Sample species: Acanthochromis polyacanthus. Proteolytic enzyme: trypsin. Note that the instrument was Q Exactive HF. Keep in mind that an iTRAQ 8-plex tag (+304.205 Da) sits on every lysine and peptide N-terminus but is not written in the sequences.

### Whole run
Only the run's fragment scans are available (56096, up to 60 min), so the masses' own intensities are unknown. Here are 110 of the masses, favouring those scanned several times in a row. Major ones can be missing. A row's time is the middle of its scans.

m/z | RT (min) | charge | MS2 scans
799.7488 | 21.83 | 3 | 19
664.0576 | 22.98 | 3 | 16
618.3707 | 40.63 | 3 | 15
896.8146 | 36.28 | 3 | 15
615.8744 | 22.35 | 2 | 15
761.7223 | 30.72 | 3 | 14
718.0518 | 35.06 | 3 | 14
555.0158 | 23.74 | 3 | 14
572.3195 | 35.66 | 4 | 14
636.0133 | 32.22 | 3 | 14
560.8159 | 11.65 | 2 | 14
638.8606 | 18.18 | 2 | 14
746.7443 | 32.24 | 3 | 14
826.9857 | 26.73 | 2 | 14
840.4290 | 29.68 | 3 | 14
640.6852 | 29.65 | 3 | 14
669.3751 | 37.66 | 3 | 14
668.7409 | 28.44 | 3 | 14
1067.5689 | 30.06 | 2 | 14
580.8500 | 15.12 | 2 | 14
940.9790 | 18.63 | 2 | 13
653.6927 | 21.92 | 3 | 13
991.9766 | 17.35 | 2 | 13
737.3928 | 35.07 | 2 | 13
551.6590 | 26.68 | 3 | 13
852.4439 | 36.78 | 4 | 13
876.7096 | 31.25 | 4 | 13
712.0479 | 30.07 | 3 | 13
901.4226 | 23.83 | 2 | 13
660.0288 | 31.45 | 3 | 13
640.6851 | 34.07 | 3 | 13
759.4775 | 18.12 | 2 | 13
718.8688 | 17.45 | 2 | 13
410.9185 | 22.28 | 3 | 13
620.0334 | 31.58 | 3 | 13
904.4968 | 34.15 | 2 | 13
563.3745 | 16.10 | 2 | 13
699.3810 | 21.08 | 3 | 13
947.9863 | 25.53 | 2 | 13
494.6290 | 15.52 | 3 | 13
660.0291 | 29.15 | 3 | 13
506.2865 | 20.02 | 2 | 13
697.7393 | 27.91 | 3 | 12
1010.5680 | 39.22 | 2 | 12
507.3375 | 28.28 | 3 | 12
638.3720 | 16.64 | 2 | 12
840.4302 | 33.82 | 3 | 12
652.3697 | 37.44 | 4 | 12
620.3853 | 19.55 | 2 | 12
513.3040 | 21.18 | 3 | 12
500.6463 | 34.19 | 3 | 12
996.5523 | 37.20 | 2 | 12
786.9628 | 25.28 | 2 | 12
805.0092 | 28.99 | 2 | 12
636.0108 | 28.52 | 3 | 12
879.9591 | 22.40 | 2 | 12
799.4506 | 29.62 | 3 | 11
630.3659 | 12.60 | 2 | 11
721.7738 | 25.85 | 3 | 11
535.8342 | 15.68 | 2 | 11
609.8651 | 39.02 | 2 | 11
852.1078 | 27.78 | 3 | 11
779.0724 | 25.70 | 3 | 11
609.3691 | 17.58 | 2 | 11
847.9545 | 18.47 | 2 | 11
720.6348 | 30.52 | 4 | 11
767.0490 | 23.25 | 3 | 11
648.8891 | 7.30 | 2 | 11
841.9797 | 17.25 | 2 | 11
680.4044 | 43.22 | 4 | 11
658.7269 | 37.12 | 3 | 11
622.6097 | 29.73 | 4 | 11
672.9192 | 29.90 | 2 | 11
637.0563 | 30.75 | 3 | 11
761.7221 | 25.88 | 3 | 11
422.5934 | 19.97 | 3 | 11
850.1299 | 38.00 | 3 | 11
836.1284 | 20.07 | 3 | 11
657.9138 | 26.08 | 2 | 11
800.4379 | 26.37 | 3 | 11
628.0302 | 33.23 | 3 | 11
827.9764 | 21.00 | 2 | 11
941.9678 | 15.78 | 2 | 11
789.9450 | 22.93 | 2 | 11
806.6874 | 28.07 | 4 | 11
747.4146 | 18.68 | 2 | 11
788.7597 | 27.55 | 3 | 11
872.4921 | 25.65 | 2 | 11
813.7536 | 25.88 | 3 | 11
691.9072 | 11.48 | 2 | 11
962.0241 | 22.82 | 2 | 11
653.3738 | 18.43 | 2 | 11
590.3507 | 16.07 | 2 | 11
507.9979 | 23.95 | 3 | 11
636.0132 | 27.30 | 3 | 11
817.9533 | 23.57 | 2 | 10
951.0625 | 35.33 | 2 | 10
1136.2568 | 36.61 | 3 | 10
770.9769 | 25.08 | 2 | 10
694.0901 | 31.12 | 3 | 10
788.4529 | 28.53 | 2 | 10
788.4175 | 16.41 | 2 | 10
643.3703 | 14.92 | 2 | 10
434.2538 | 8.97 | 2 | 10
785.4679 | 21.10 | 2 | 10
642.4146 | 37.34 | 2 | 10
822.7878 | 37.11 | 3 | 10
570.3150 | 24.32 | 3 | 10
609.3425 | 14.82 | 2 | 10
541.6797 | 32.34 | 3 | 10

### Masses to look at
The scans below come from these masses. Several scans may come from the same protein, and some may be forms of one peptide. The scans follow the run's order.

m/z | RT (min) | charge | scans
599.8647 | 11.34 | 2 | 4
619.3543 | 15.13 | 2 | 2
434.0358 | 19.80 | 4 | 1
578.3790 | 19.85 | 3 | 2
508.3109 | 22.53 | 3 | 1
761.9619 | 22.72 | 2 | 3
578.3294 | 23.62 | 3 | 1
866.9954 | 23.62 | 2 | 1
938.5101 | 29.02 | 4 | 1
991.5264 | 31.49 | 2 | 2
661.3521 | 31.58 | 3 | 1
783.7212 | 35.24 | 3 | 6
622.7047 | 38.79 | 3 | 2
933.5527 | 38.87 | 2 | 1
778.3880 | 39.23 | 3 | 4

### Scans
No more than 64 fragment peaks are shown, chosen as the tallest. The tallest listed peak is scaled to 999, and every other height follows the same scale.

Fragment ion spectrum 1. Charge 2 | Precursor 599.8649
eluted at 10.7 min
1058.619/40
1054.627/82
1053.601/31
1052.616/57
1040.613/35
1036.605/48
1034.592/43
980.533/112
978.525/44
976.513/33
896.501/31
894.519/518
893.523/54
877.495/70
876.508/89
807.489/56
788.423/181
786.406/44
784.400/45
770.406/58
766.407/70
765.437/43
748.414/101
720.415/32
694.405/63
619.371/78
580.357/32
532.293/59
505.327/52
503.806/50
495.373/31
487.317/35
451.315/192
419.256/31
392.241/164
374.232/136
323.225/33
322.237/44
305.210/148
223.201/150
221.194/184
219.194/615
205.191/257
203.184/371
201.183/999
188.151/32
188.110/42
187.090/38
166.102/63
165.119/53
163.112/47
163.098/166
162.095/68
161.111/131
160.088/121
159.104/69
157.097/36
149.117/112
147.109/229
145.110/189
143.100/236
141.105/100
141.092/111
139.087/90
Assignment: unassigned

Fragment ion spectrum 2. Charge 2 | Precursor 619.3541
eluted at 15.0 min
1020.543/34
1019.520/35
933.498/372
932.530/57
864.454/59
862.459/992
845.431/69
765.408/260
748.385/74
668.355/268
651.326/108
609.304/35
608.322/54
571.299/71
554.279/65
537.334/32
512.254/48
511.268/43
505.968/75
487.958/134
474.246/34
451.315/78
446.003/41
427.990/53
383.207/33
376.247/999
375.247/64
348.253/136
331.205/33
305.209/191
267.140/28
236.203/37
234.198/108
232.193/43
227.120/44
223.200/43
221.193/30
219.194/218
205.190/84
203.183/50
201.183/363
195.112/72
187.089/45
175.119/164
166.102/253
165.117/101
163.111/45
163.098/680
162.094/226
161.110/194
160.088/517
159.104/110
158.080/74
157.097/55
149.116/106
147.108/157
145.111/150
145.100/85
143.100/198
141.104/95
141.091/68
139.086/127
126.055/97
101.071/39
Assignment: APPPPPMAR, probability 99%
Annotated peaks:
y1 175.119
a1 348.253
b1 376.247
y7^2 383.207
y4 474.246
y5-17 554.279
y5 571.299
y6-17 651.326
y6 668.355
y7-17 748.385
y7 765.408
y8-17 845.431
y8 862.459

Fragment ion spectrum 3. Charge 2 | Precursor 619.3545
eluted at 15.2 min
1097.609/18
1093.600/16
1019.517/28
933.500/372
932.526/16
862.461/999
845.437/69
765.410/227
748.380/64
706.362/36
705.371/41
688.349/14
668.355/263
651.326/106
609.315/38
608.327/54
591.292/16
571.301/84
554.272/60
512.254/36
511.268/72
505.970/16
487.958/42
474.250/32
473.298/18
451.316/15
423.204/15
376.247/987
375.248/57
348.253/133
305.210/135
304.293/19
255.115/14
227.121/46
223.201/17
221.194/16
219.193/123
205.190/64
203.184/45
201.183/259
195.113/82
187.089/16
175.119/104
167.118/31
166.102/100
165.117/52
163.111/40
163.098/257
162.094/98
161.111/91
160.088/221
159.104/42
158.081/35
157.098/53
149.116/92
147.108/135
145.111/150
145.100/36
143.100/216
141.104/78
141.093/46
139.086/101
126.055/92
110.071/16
The same precursor as scan 2 and at about the same time. Recurring here: scan 2's b1, y1, y4, y5, y6, y7 and y8.
Assignment: APPPPPMAR, probability 99%
Annotated peaks:
internal PP-28 167.118
y1 175.119
internal PP 195.113
intact tag 305.210
a1 348.253
b1 376.247
internal PPPM 423.204
b2 473.298
y4 474.250
y5-17 554.272
y5 571.301
internal PPPPMA 591.292
y6-17 651.326
y6 668.355
y7-17 748.380
y7 765.410
y8-17 845.437
y8 862.461

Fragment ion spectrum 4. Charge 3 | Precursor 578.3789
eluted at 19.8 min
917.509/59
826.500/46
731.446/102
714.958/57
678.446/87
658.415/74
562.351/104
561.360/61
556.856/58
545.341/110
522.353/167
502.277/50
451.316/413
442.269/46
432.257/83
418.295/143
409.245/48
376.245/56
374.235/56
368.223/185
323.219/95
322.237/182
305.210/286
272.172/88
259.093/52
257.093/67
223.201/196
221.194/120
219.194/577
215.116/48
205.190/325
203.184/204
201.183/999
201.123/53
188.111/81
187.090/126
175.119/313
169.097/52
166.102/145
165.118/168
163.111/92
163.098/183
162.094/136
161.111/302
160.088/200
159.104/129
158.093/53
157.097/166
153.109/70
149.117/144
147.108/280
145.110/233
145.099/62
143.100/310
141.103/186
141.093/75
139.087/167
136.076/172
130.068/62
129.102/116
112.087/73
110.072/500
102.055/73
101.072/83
Assignment: TLRPALVGVAK, probability 90%
Annotated peaks:
immonium R-17 112.087
intact tag 305.210
y1 451.316
y2 522.353
b8^2 556.856
b3-17 658.415
y4 678.446
b5-17 826.500

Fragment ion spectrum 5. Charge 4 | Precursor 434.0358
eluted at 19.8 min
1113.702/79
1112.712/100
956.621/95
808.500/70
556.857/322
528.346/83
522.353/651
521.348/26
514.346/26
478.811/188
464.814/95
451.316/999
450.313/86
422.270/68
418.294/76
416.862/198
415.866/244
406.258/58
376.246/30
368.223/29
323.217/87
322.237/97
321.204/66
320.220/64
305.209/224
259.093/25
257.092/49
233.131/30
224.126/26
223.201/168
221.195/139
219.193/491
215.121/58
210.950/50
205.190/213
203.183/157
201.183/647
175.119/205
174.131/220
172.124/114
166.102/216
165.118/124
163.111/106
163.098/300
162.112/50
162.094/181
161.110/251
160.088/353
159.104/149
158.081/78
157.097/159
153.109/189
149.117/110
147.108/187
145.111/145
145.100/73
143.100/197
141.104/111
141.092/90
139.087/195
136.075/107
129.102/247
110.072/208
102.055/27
The same neutral mass as scan 4, at another charge and at about the same time. Recurring here: that scan's b8^2, y1 and y2.
Assignment: TLRPALVGVAK, probability 99%
Annotated peaks:
intact tag 305.209
b1 406.258
b5^2 422.270
y1 451.316
b6^2 478.811
y2 522.353
b7^2 528.346
b8^2 556.857
b6 956.621
b8 1112.712

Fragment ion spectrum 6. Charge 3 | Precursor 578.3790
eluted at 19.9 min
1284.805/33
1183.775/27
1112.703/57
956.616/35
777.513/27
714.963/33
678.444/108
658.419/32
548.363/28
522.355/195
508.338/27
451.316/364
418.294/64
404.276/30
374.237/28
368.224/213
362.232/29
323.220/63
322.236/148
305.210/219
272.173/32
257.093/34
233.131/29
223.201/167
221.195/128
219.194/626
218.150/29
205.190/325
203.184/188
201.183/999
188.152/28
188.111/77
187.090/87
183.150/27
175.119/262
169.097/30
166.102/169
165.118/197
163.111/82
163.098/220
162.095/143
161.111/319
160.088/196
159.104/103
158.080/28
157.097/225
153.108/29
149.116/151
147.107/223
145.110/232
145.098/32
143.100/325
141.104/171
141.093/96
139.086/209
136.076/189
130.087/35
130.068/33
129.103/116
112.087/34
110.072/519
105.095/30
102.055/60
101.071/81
Same precursor as scan 4 and at about the same time. Recurring here: that scan's y1, y2 and y4.
Assignment: TLRPALVGVAK, probability 90%
Annotated peaks:
immonium R-17 112.087
intact tag 305.210
y1 451.316
y2 522.355
b3-17 658.419
y4 678.444
y5 777.513
b6 956.616
b8 1112.703

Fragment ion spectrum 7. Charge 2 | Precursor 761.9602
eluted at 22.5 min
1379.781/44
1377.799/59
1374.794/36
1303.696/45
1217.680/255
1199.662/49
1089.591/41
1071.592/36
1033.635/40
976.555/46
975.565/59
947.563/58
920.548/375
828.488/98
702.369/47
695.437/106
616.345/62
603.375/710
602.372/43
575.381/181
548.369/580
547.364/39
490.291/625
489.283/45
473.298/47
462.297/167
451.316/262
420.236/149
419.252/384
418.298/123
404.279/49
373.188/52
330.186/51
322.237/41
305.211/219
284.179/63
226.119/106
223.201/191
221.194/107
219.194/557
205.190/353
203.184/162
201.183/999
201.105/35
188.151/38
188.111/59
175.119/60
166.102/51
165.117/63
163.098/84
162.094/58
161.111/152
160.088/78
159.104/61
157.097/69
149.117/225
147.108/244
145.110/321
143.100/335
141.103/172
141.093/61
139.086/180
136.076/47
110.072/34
Assignment: NALPQFPK, probability 99%
Annotated peaks:
intact tag 305.211
internal PQF 373.188
b1 419.252
y1 451.316
a2 462.297
b2 490.291
y2 548.369
a3 575.381
b3 603.375
y3 695.437
b5 828.488
y5 920.548
a6 947.563
b6 975.565
y6 1033.635

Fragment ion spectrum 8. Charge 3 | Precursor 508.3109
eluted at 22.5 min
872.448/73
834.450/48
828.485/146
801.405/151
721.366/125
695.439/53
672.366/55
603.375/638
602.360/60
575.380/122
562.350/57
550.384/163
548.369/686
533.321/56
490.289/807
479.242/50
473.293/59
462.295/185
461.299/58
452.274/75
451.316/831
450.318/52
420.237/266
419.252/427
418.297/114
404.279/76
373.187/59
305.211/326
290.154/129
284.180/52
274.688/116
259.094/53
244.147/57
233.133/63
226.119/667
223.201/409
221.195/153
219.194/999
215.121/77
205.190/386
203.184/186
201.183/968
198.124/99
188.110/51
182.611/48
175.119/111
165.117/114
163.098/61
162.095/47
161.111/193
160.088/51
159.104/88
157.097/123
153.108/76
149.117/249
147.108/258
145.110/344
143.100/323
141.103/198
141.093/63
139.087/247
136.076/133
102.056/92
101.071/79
Same neutral mass as scan 7, in a different charge state and at about the same time. The peaks in common include scan 7's b1, b2, b3, b5, y1, y2 and y3.
Assignment: NALPQFPK, probability 99%
Annotated peaks:
immonium Q 101.071
y2^2 274.688
intact tag 305.211
internal PQF 373.187
b1 419.252
y1 451.316
a2 462.295
b2 490.289
y2 548.369
a3 575.380
b3 603.375
y3 695.439
b5 828.485

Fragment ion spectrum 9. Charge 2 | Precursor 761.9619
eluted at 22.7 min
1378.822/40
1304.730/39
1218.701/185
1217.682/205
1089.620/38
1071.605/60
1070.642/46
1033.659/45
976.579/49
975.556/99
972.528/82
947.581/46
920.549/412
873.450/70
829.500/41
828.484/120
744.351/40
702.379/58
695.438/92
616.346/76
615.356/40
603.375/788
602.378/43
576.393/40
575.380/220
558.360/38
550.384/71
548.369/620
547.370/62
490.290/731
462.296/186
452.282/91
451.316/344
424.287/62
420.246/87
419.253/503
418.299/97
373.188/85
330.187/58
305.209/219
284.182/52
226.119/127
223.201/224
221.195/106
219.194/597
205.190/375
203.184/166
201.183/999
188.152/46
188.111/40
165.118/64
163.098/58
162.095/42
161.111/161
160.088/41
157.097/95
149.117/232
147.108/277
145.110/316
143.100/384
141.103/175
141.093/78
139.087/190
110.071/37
Same neutral mass as scan 8, in a different charge state and at about the same time. The peaks in common include that scan's b1, b2, b3, b5, y1, y2 and y3.
Assignment: NALPQFPK, probability 99%
Annotated peaks:
intact tag 305.209
internal PQF 373.188
b1 419.253
y1 451.316
a2 462.296
b2 490.290
y2 548.369
a3 575.380
b3 603.375
y3 695.438
b5 828.484
y5 920.549
b6 975.556

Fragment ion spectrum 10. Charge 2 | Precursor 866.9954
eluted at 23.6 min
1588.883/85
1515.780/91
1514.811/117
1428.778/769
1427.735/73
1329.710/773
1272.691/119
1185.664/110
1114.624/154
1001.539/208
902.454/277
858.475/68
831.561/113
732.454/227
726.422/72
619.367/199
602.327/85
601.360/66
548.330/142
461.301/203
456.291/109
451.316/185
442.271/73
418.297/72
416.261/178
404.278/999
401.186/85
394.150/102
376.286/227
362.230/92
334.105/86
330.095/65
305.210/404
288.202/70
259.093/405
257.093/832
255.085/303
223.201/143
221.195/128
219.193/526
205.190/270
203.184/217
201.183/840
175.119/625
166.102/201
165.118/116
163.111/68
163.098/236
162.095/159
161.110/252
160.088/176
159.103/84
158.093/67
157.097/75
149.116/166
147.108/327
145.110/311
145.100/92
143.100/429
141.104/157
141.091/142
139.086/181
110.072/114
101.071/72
Assignment: VGSALVATQGEQLR, probability 99%
Annotated peaks:
immonium Q 101.071
y1-17 158.093
y1 175.119
y2 288.202
intact tag 305.210
a1 376.286
b1 404.278
y3 416.261
b2 461.301
b3 548.330
b4-18 601.360
y5 602.327
b4 619.367
b5 732.454
precursor-17^2 858.475
y8 902.454
y9 1001.539
y10 1114.624
y11 1185.664
y12 1272.691
y13 1329.710
b12-17 1428.778

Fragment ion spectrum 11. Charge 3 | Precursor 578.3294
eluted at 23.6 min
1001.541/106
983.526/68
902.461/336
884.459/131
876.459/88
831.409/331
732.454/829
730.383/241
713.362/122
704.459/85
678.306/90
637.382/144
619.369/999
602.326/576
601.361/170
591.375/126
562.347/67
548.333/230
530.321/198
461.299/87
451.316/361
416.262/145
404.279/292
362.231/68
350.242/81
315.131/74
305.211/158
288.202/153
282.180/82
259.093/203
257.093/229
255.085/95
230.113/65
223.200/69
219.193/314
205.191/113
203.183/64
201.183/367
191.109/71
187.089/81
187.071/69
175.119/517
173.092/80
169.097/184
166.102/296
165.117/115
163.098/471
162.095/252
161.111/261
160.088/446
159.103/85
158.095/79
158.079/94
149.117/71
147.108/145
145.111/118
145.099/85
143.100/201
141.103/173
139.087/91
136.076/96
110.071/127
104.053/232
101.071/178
Same neutral mass as scan 10, in a different charge state and at about the same time. The peaks in common include that scan's b4, b5, y1, y2, y3, y5, y8 and y9.
Assignment: VGSALVATQGEQLR, probability 90%
Annotated peaks:
immonium Q 101.071
y1-17 158.095
internal AT 173.092
y1 175.119
internal GE 187.071
internal TQ 230.113
y2 288.202
intact tag 305.211
internal QGE 315.131
b1 404.279
y3 416.262
b2 461.299
b3-18 530.321
b3 548.333
a4 591.375
b4-18 601.361
y5 602.326
b4 619.369
a5 704.459
y6-17 713.362
y6 730.383
b5 732.454
y8-18 884.459
y8 902.461
y9-18 983.526
y9 1001.541

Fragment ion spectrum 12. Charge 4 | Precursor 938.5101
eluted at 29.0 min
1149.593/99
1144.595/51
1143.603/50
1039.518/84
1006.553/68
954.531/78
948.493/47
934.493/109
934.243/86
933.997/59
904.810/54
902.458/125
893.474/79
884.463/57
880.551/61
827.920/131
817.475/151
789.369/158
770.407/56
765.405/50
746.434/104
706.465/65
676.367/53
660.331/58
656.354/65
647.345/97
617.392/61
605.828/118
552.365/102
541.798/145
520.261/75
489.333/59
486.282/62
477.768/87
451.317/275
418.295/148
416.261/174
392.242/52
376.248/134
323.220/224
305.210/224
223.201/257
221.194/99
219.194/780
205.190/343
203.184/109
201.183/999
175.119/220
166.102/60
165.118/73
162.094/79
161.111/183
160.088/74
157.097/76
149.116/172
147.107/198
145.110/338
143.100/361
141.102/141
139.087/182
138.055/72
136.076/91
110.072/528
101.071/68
Assignment: ALQEAHQQTLDDLQAEEDKVNTLTK, probability 99%
Annotated peaks:
immonium Q 101.071
immonium H 110.072
intact tag 305.210
b1 376.248
y1 451.317
b6^2 477.768
b2 489.333
b7^2 541.798
y2 552.365
b8^2 605.828
b3 617.392
b9-18^2 647.345
b9^2 656.354
y7^2 706.465
b4 746.434
b11^2 770.407
b5 817.475
b12^2 827.920
b13^2 884.463
b14^2 948.493
b6 954.531
b16-18^2 1039.518

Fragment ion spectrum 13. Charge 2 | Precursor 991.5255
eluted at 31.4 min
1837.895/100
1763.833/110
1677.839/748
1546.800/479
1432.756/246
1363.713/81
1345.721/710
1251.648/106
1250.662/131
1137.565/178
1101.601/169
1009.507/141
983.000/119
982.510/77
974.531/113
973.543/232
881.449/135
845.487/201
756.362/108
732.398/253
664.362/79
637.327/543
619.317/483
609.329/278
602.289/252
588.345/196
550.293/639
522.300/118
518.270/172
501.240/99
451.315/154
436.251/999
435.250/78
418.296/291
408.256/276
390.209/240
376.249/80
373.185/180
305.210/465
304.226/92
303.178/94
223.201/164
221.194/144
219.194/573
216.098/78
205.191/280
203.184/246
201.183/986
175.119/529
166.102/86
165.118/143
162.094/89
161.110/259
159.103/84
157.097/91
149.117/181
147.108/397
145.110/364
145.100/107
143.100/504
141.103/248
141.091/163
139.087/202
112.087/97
Assignment: MNSPFQQLLTQSQR, probability 99%
Annotated peaks:
immonium R-17 112.087
y1 175.119
internal QS 216.098
y2 303.178
intact tag 305.210
y3-17 373.185
y3 390.209
a1 408.256
b1 436.251
y4-17 501.240
y4 518.270
a2 522.300
b2 550.293
y5-17 602.289
a3 609.329
y5 619.317
b3 637.327
y11-18^2 664.362
y6 732.398
y7 845.487
b5 881.449
y8 973.543
precursor-18^2 982.510
b6 1009.507
y9 1101.601
b7 1137.565
b8 1250.662
y11 1345.721
y12 1432.756
y13 1546.800

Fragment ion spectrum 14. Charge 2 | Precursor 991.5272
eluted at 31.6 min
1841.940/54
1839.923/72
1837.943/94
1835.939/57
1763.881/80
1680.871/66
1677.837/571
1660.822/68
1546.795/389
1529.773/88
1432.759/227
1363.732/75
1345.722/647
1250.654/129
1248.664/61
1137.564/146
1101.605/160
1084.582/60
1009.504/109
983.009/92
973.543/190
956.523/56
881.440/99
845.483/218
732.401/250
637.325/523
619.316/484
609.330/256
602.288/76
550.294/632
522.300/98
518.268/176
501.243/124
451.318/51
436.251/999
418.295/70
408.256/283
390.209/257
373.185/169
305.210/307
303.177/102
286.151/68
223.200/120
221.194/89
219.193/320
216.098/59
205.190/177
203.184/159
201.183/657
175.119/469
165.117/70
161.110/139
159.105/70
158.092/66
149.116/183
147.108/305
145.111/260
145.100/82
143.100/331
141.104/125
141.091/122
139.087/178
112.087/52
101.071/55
Same precursor as scan 13 and at about the same time. The peaks in common include scan 13's y5, y6, y7, y8, y9, y11, y12 and y13.
Assignment: MNSPFQQLLTQSQR, probability 99%
Annotated peaks:
immonium Q 101.071
immonium R-17 112.087
y1-17 158.092
y1 175.119
internal QS 216.098
y2-17 286.151
y2 303.177
intact tag 305.210
y3-17 373.185
y3 390.209
a1 408.256
b1 436.251
y4-17 501.243
y4 518.268
a2 522.300
b2 550.294
y5-17 602.288
a3 609.330
y5 619.316
b3 637.325
y6 732.401
y7 845.483
y8-17 956.523
y8 973.543
precursor-17^2 983.009
b6 1009.504
y9-17 1084.582
y9 1101.605
b7 1137.564
y10 1248.664
b8 1250.654
y11 1345.722
b9 1363.732
y12 1432.759
y13-17 1529.773
y13 1546.795

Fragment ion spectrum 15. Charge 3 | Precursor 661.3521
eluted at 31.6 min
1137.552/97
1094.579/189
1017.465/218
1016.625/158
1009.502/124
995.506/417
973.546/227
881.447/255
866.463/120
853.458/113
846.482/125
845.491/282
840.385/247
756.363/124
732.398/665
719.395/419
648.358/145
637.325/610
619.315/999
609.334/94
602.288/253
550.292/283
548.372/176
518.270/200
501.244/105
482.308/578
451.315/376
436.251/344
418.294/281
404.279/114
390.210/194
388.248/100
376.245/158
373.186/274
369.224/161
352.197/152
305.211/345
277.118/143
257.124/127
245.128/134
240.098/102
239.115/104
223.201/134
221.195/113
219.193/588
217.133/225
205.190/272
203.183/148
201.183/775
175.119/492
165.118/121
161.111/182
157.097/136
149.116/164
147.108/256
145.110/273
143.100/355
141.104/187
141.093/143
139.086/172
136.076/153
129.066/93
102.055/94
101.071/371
Same neutral mass as scan 13, at another charge and at about the same time. Shared peaks include that scan's b7, y1, y3, y4, y5, y6, y7 and y8.
Assignment: MNSPFQQLLTQSQR, probability 99%
Annotated peaks:
immonium Q 101.071
y1 175.119
intact tag 305.211
y3-17 373.186
y3 390.210
b1 436.251
y4-17 501.244
y4 518.270
b2 550.292
y5-17 602.288
a3 609.334
y5 619.315
b3 637.325
y6 732.398
y7 845.491
a5 853.458
b5 881.447
y8 973.546
b6 1009.502
b7 1137.552

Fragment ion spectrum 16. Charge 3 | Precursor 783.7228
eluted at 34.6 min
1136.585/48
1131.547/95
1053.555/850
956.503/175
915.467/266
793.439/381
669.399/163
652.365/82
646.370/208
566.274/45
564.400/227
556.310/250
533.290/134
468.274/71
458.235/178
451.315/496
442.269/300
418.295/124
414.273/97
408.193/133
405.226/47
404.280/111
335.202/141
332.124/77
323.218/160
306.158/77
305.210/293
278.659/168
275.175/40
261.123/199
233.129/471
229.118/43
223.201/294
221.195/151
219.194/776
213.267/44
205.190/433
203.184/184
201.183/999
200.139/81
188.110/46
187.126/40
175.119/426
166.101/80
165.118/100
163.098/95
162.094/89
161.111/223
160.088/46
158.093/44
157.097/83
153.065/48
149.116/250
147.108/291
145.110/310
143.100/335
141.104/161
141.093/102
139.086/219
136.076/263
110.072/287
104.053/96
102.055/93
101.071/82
Assignment: HNIMDFSM(+15.99)PYFIQVMR, probability 99%
Annotated peaks:
immonium Q 101.071
immonium M 104.053
immonium H 110.072
immonium Y 136.076
y1-17 158.093
y1 175.119
b2^2 278.659
y2 306.158
b3^2 335.202
y3 405.226
internal PYF 408.193
a1 414.273
b1 442.269
b5^2 458.235
y4 533.290
b2 556.310
b7-18^2 566.274
y5 646.370
b3-17 652.365
b3 669.399
y6 793.439
b5 915.467
y7 956.503
y8 1053.555
b7-18 1131.547
y9-64 1136.585

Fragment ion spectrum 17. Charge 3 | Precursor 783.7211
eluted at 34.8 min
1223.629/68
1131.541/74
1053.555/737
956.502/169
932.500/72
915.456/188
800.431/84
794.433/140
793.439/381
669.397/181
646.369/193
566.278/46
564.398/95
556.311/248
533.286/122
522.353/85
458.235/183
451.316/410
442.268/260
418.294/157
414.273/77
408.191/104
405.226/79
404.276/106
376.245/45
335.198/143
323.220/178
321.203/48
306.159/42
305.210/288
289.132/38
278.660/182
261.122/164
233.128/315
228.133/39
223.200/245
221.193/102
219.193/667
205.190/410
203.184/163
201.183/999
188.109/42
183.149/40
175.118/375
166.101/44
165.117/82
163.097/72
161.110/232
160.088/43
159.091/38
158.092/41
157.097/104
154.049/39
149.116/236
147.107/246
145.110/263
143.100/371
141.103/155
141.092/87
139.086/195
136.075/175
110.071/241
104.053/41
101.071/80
Same precursor as scan 16 and at about the same time. The peaks in common include scan 16's y1, y2, y3, y4, y5, y6, y7 and y8.
Assignment: HNIMDFSM(+15.99)PYFIQVMR, probability 99%
Annotated peaks:
immonium Q 101.071
immonium M 104.053
immonium H 110.071
immonium Y 136.075
y1-17 158.092
y1 175.118
b2^2 278.660
y2-17 289.132
intact tag 305.210
y2 306.159
b3^2 335.198
y3 405.226
internal PYF 408.191
a1 414.273
b1 442.268
b5^2 458.235
y4 533.286
b2 556.311
b7-18^2 566.278
y5 646.369
b3 669.397
y6 793.439
b4 800.431
b5 915.456
y7 956.502
y8 1053.555
b7-18 1131.541

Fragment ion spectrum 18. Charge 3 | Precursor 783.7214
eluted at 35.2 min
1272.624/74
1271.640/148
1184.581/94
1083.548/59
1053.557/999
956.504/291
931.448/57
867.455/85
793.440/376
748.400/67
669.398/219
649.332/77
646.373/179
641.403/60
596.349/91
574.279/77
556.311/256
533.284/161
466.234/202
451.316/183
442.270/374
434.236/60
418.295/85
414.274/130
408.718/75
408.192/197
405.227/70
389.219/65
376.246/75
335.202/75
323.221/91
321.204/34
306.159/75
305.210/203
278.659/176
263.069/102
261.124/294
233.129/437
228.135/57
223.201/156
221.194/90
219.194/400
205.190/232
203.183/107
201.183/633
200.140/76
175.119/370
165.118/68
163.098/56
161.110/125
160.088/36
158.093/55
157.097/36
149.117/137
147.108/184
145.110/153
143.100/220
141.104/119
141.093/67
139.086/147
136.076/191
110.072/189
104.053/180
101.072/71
The same precursor as scan 17 and at about the same time. A modification may sit on another residue here, which would move the fragments between the two sites. Shared peaks include scan 17's y1, y2, y3, y4, y5, y6, y7 and y8.
Assignment: HNIM(+15.99)DFSMPYFIQVMR, probability 99%
Annotated peaks:
immonium Q 101.072
immonium M 104.053
immonium H 110.072
immonium Y 136.076
y1-17 158.093
y1 175.119
internal NI-28 200.140
internal NI 228.135
internal IM(+15.99) 261.124
internal M(+15.99)D 263.069
b2^2 278.659
intact tag 305.210
y2 306.159
b3^2 335.202
internal FIQ 389.219
y3 405.227
internal PYF 408.192
b4^2 408.718
a1 414.274
b1 442.270
b5^2 466.234
y4 533.284
b2 556.311
b7-18^2 574.279
a3 641.403
y5 646.373
internal PYFIQ 649.332
b3 669.398
internal PYFIQV 748.400
y6 793.440
b5-64 867.455
b5 931.448
y7 956.504
y8 1053.557
y9 1184.581
y10 1271.640

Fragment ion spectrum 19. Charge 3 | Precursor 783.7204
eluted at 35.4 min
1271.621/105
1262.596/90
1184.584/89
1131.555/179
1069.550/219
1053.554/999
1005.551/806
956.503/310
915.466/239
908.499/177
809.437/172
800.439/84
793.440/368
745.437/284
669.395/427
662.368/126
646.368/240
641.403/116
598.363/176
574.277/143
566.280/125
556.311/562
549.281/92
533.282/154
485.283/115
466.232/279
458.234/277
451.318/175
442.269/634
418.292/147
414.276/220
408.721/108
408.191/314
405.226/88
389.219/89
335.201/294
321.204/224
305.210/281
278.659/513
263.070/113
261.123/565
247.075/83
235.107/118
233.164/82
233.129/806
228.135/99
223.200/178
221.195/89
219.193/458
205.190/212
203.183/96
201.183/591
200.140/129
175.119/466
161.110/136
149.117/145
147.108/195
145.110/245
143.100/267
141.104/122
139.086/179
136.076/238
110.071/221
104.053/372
Same precursor as scan 17. Shared peaks include scan 17's b5^2, y1, y3, y4, y5, y6, y7 and y8.
Assignment: HNIMDFSM(+15.99)PYFIQVMR, probability 65%; else HNIM(+15.99)DFSMPYFIQVMR, probability 35%
Annotated peaks (best match):
immonium M 104.053
immonium H 110.071
immonium Y 136.076
y1 175.119
internal NI-28 200.140
internal NI 228.135
internal PY-28 233.129
internal FS 235.107
internal MD 247.075
internal PY 261.123
b2^2 278.659
intact tag 305.210
b3^2 335.201
internal FIQ 389.219
y3 405.226
internal PYF 408.191
a1 414.276
b1 442.269
b5^2 458.234
y4 533.282
b2 556.311
b7-18^2 566.280
a3 641.403
y5 646.368
b3 669.395
y6 793.440
b4 800.439
b5 915.466
y7 956.503
y8 1053.554
b7-18 1131.555

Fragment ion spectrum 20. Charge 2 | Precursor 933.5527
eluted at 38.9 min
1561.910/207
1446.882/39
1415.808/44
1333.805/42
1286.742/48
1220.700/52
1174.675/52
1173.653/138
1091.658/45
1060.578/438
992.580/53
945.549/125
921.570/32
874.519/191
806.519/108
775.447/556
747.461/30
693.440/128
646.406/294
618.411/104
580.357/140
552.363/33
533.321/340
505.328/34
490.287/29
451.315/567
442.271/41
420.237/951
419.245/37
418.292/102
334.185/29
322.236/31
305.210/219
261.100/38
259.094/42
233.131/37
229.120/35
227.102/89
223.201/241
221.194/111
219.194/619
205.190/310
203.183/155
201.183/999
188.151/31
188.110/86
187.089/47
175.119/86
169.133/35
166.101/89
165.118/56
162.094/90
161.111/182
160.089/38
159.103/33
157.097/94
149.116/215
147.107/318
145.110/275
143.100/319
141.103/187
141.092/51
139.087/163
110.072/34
Assignment: DLLEVADILEK, probability 99%
Annotated peaks:
intact tag 305.210
b1 420.237
y1 451.315
a2 505.328
b2 533.321
y2 580.357
a3 618.411
b3 646.406
y3 693.440
b4 775.447
y4 806.519
b5 874.519
b6 945.549
y6 992.580
b7 1060.578
y7 1091.658
b8 1173.653
y8 1220.700
b9 1286.742
y10 1446.882

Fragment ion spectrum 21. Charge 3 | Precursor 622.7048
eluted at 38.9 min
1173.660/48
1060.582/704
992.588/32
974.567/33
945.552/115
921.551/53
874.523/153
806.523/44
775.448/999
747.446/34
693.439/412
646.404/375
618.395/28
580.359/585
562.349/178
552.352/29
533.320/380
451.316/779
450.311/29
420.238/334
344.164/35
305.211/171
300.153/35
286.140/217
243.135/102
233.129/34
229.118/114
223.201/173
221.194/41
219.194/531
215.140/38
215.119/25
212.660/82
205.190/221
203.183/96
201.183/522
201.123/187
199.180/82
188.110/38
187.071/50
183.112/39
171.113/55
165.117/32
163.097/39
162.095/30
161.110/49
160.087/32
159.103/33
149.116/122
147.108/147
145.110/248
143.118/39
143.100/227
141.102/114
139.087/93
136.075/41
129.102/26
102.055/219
The same neutral mass as scan 20, at another charge and at about the same time. The peaks in common include that scan's b6, b7, b8, y1, y2, y3, y4 and y6.
Assignment: DLLEVADILEK, probability 99%
Annotated peaks:
immonium E 102.055
internal VA-28 143.118
internal VA 171.113
internal AD 187.071
internal EV-28 201.123
internal LE-28 215.140
internal EV 229.118
internal LE 243.135
internal VAD 286.140
internal EVA 300.153
intact tag 305.211
b1 420.238
y1 451.316
b2 533.320
y2-18 562.349
y2 580.359
b3 646.404
y3 693.439
b4 775.448
y4 806.523
b5 874.523
y5 921.551
b6 945.552
y6-18 974.567
y6 992.588
b7 1060.582
b8 1173.660

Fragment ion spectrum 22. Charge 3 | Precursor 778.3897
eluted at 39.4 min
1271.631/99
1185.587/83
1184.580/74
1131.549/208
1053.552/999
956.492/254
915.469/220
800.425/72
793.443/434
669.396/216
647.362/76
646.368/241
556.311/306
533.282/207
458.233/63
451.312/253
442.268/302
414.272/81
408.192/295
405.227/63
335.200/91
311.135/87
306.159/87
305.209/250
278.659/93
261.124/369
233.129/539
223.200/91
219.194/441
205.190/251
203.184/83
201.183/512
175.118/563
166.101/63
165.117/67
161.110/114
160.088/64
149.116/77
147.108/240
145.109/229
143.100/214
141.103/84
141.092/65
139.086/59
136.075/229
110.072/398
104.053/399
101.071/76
Against scan 17, the neutral mass is about 15.99 Da lighter. Shared peaks include scan 17's y1, y2, y3, y4, y5, y6, y7 and y8.
Assignment: HNIMDFSMPYFIQVMR, probability 99%
Annotated peaks:
immonium Q 101.071
immonium M 104.053
immonium H 110.072
immonium Y 136.075
y1 175.118
internal PY-28 233.129
internal PY 261.124
b2^2 278.659
intact tag 305.209
y2 306.159
internal YF 311.135
b3^2 335.200
y3 405.227
internal PYF 408.192
a1 414.272
b1 442.268
b5^2 458.233
y4 533.282
b2 556.311
y5 646.368
b3 669.396
y6 793.443
b4 800.425
b5 915.469
y7 956.492
y8 1053.552
b7-18 1131.549
y9 1184.580
y9 iso1 1185.587
y10 1271.631

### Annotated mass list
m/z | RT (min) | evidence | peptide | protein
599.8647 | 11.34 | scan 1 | not assigned | -
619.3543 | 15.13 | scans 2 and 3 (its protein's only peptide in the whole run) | APPPPPMAR | Coiled-coil-helix-coiled-coil-helix domain containing 2 (A0A3Q1F431) (rests on one peptide)
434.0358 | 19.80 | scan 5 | TLRPALVGVAK | GrpE protein homolog (A0A3Q1G8W9)
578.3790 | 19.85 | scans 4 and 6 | TLRPALVGVAK | GrpE protein homolog (A0A3Q1G8W9)
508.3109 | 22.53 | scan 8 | NALPQFPK | Protein tweety homolog (A0A3Q1FAB0)
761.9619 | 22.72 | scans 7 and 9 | NALPQFPK | Protein tweety homolog (A0A3Q1FAB0)
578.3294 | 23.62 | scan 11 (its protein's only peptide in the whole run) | VGSALVATQGEQLR | Coenzyme Q8B (A0A3Q1EKM3) (rests on one peptide)
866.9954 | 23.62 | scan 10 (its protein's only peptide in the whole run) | VGSALVATQGEQLR | Coenzyme Q8B (A0A3Q1EKM3) (rests on one peptide)
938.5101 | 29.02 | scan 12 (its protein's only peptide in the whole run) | ALQEAHQQTLDDLQAEEDKVNTLTK | a variant or close relative of Slow myosin heavy chain 1 (A0A3Q1EAS7) (rests on one peptide)
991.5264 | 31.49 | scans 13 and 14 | MNSPFQQLLTQSQR | Protein tweety homolog (A0A3Q1FAB0)
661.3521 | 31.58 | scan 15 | MNSPFQQLLTQSQR | Protein tweety homolog (A0A3Q1FAB0)
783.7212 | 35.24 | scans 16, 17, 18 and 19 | HNIM(+15.99)DFSMPYFIQVMR | Clathrin heavy chain (A0A3Q1ERI7)
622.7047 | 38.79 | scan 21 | DLLEVADILEK | GrpE protein homolog (A0A3Q1G8W9)
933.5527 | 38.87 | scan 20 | DLLEVADILEK | GrpE protein homolog (A0A3Q1G8W9)
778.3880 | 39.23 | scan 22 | HNIMDFSMPYFIQVMR | Clathrin heavy chain (A0A3Q1ERI7)

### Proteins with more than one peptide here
- Scans 4, 5, 6, 20 and 21: 2 peptides of GrpE protein homolog (A0A3Q1G8W9). These scans cover residues 107-117 and 202-212 of its 214 residues.
- Scans 7, 8, 9, 13, 14 and 15: 2 peptides of Protein tweety homolog (A0A3Q1FAB0). These scans cover residues 366-379 and 394-401 of its 513 residues.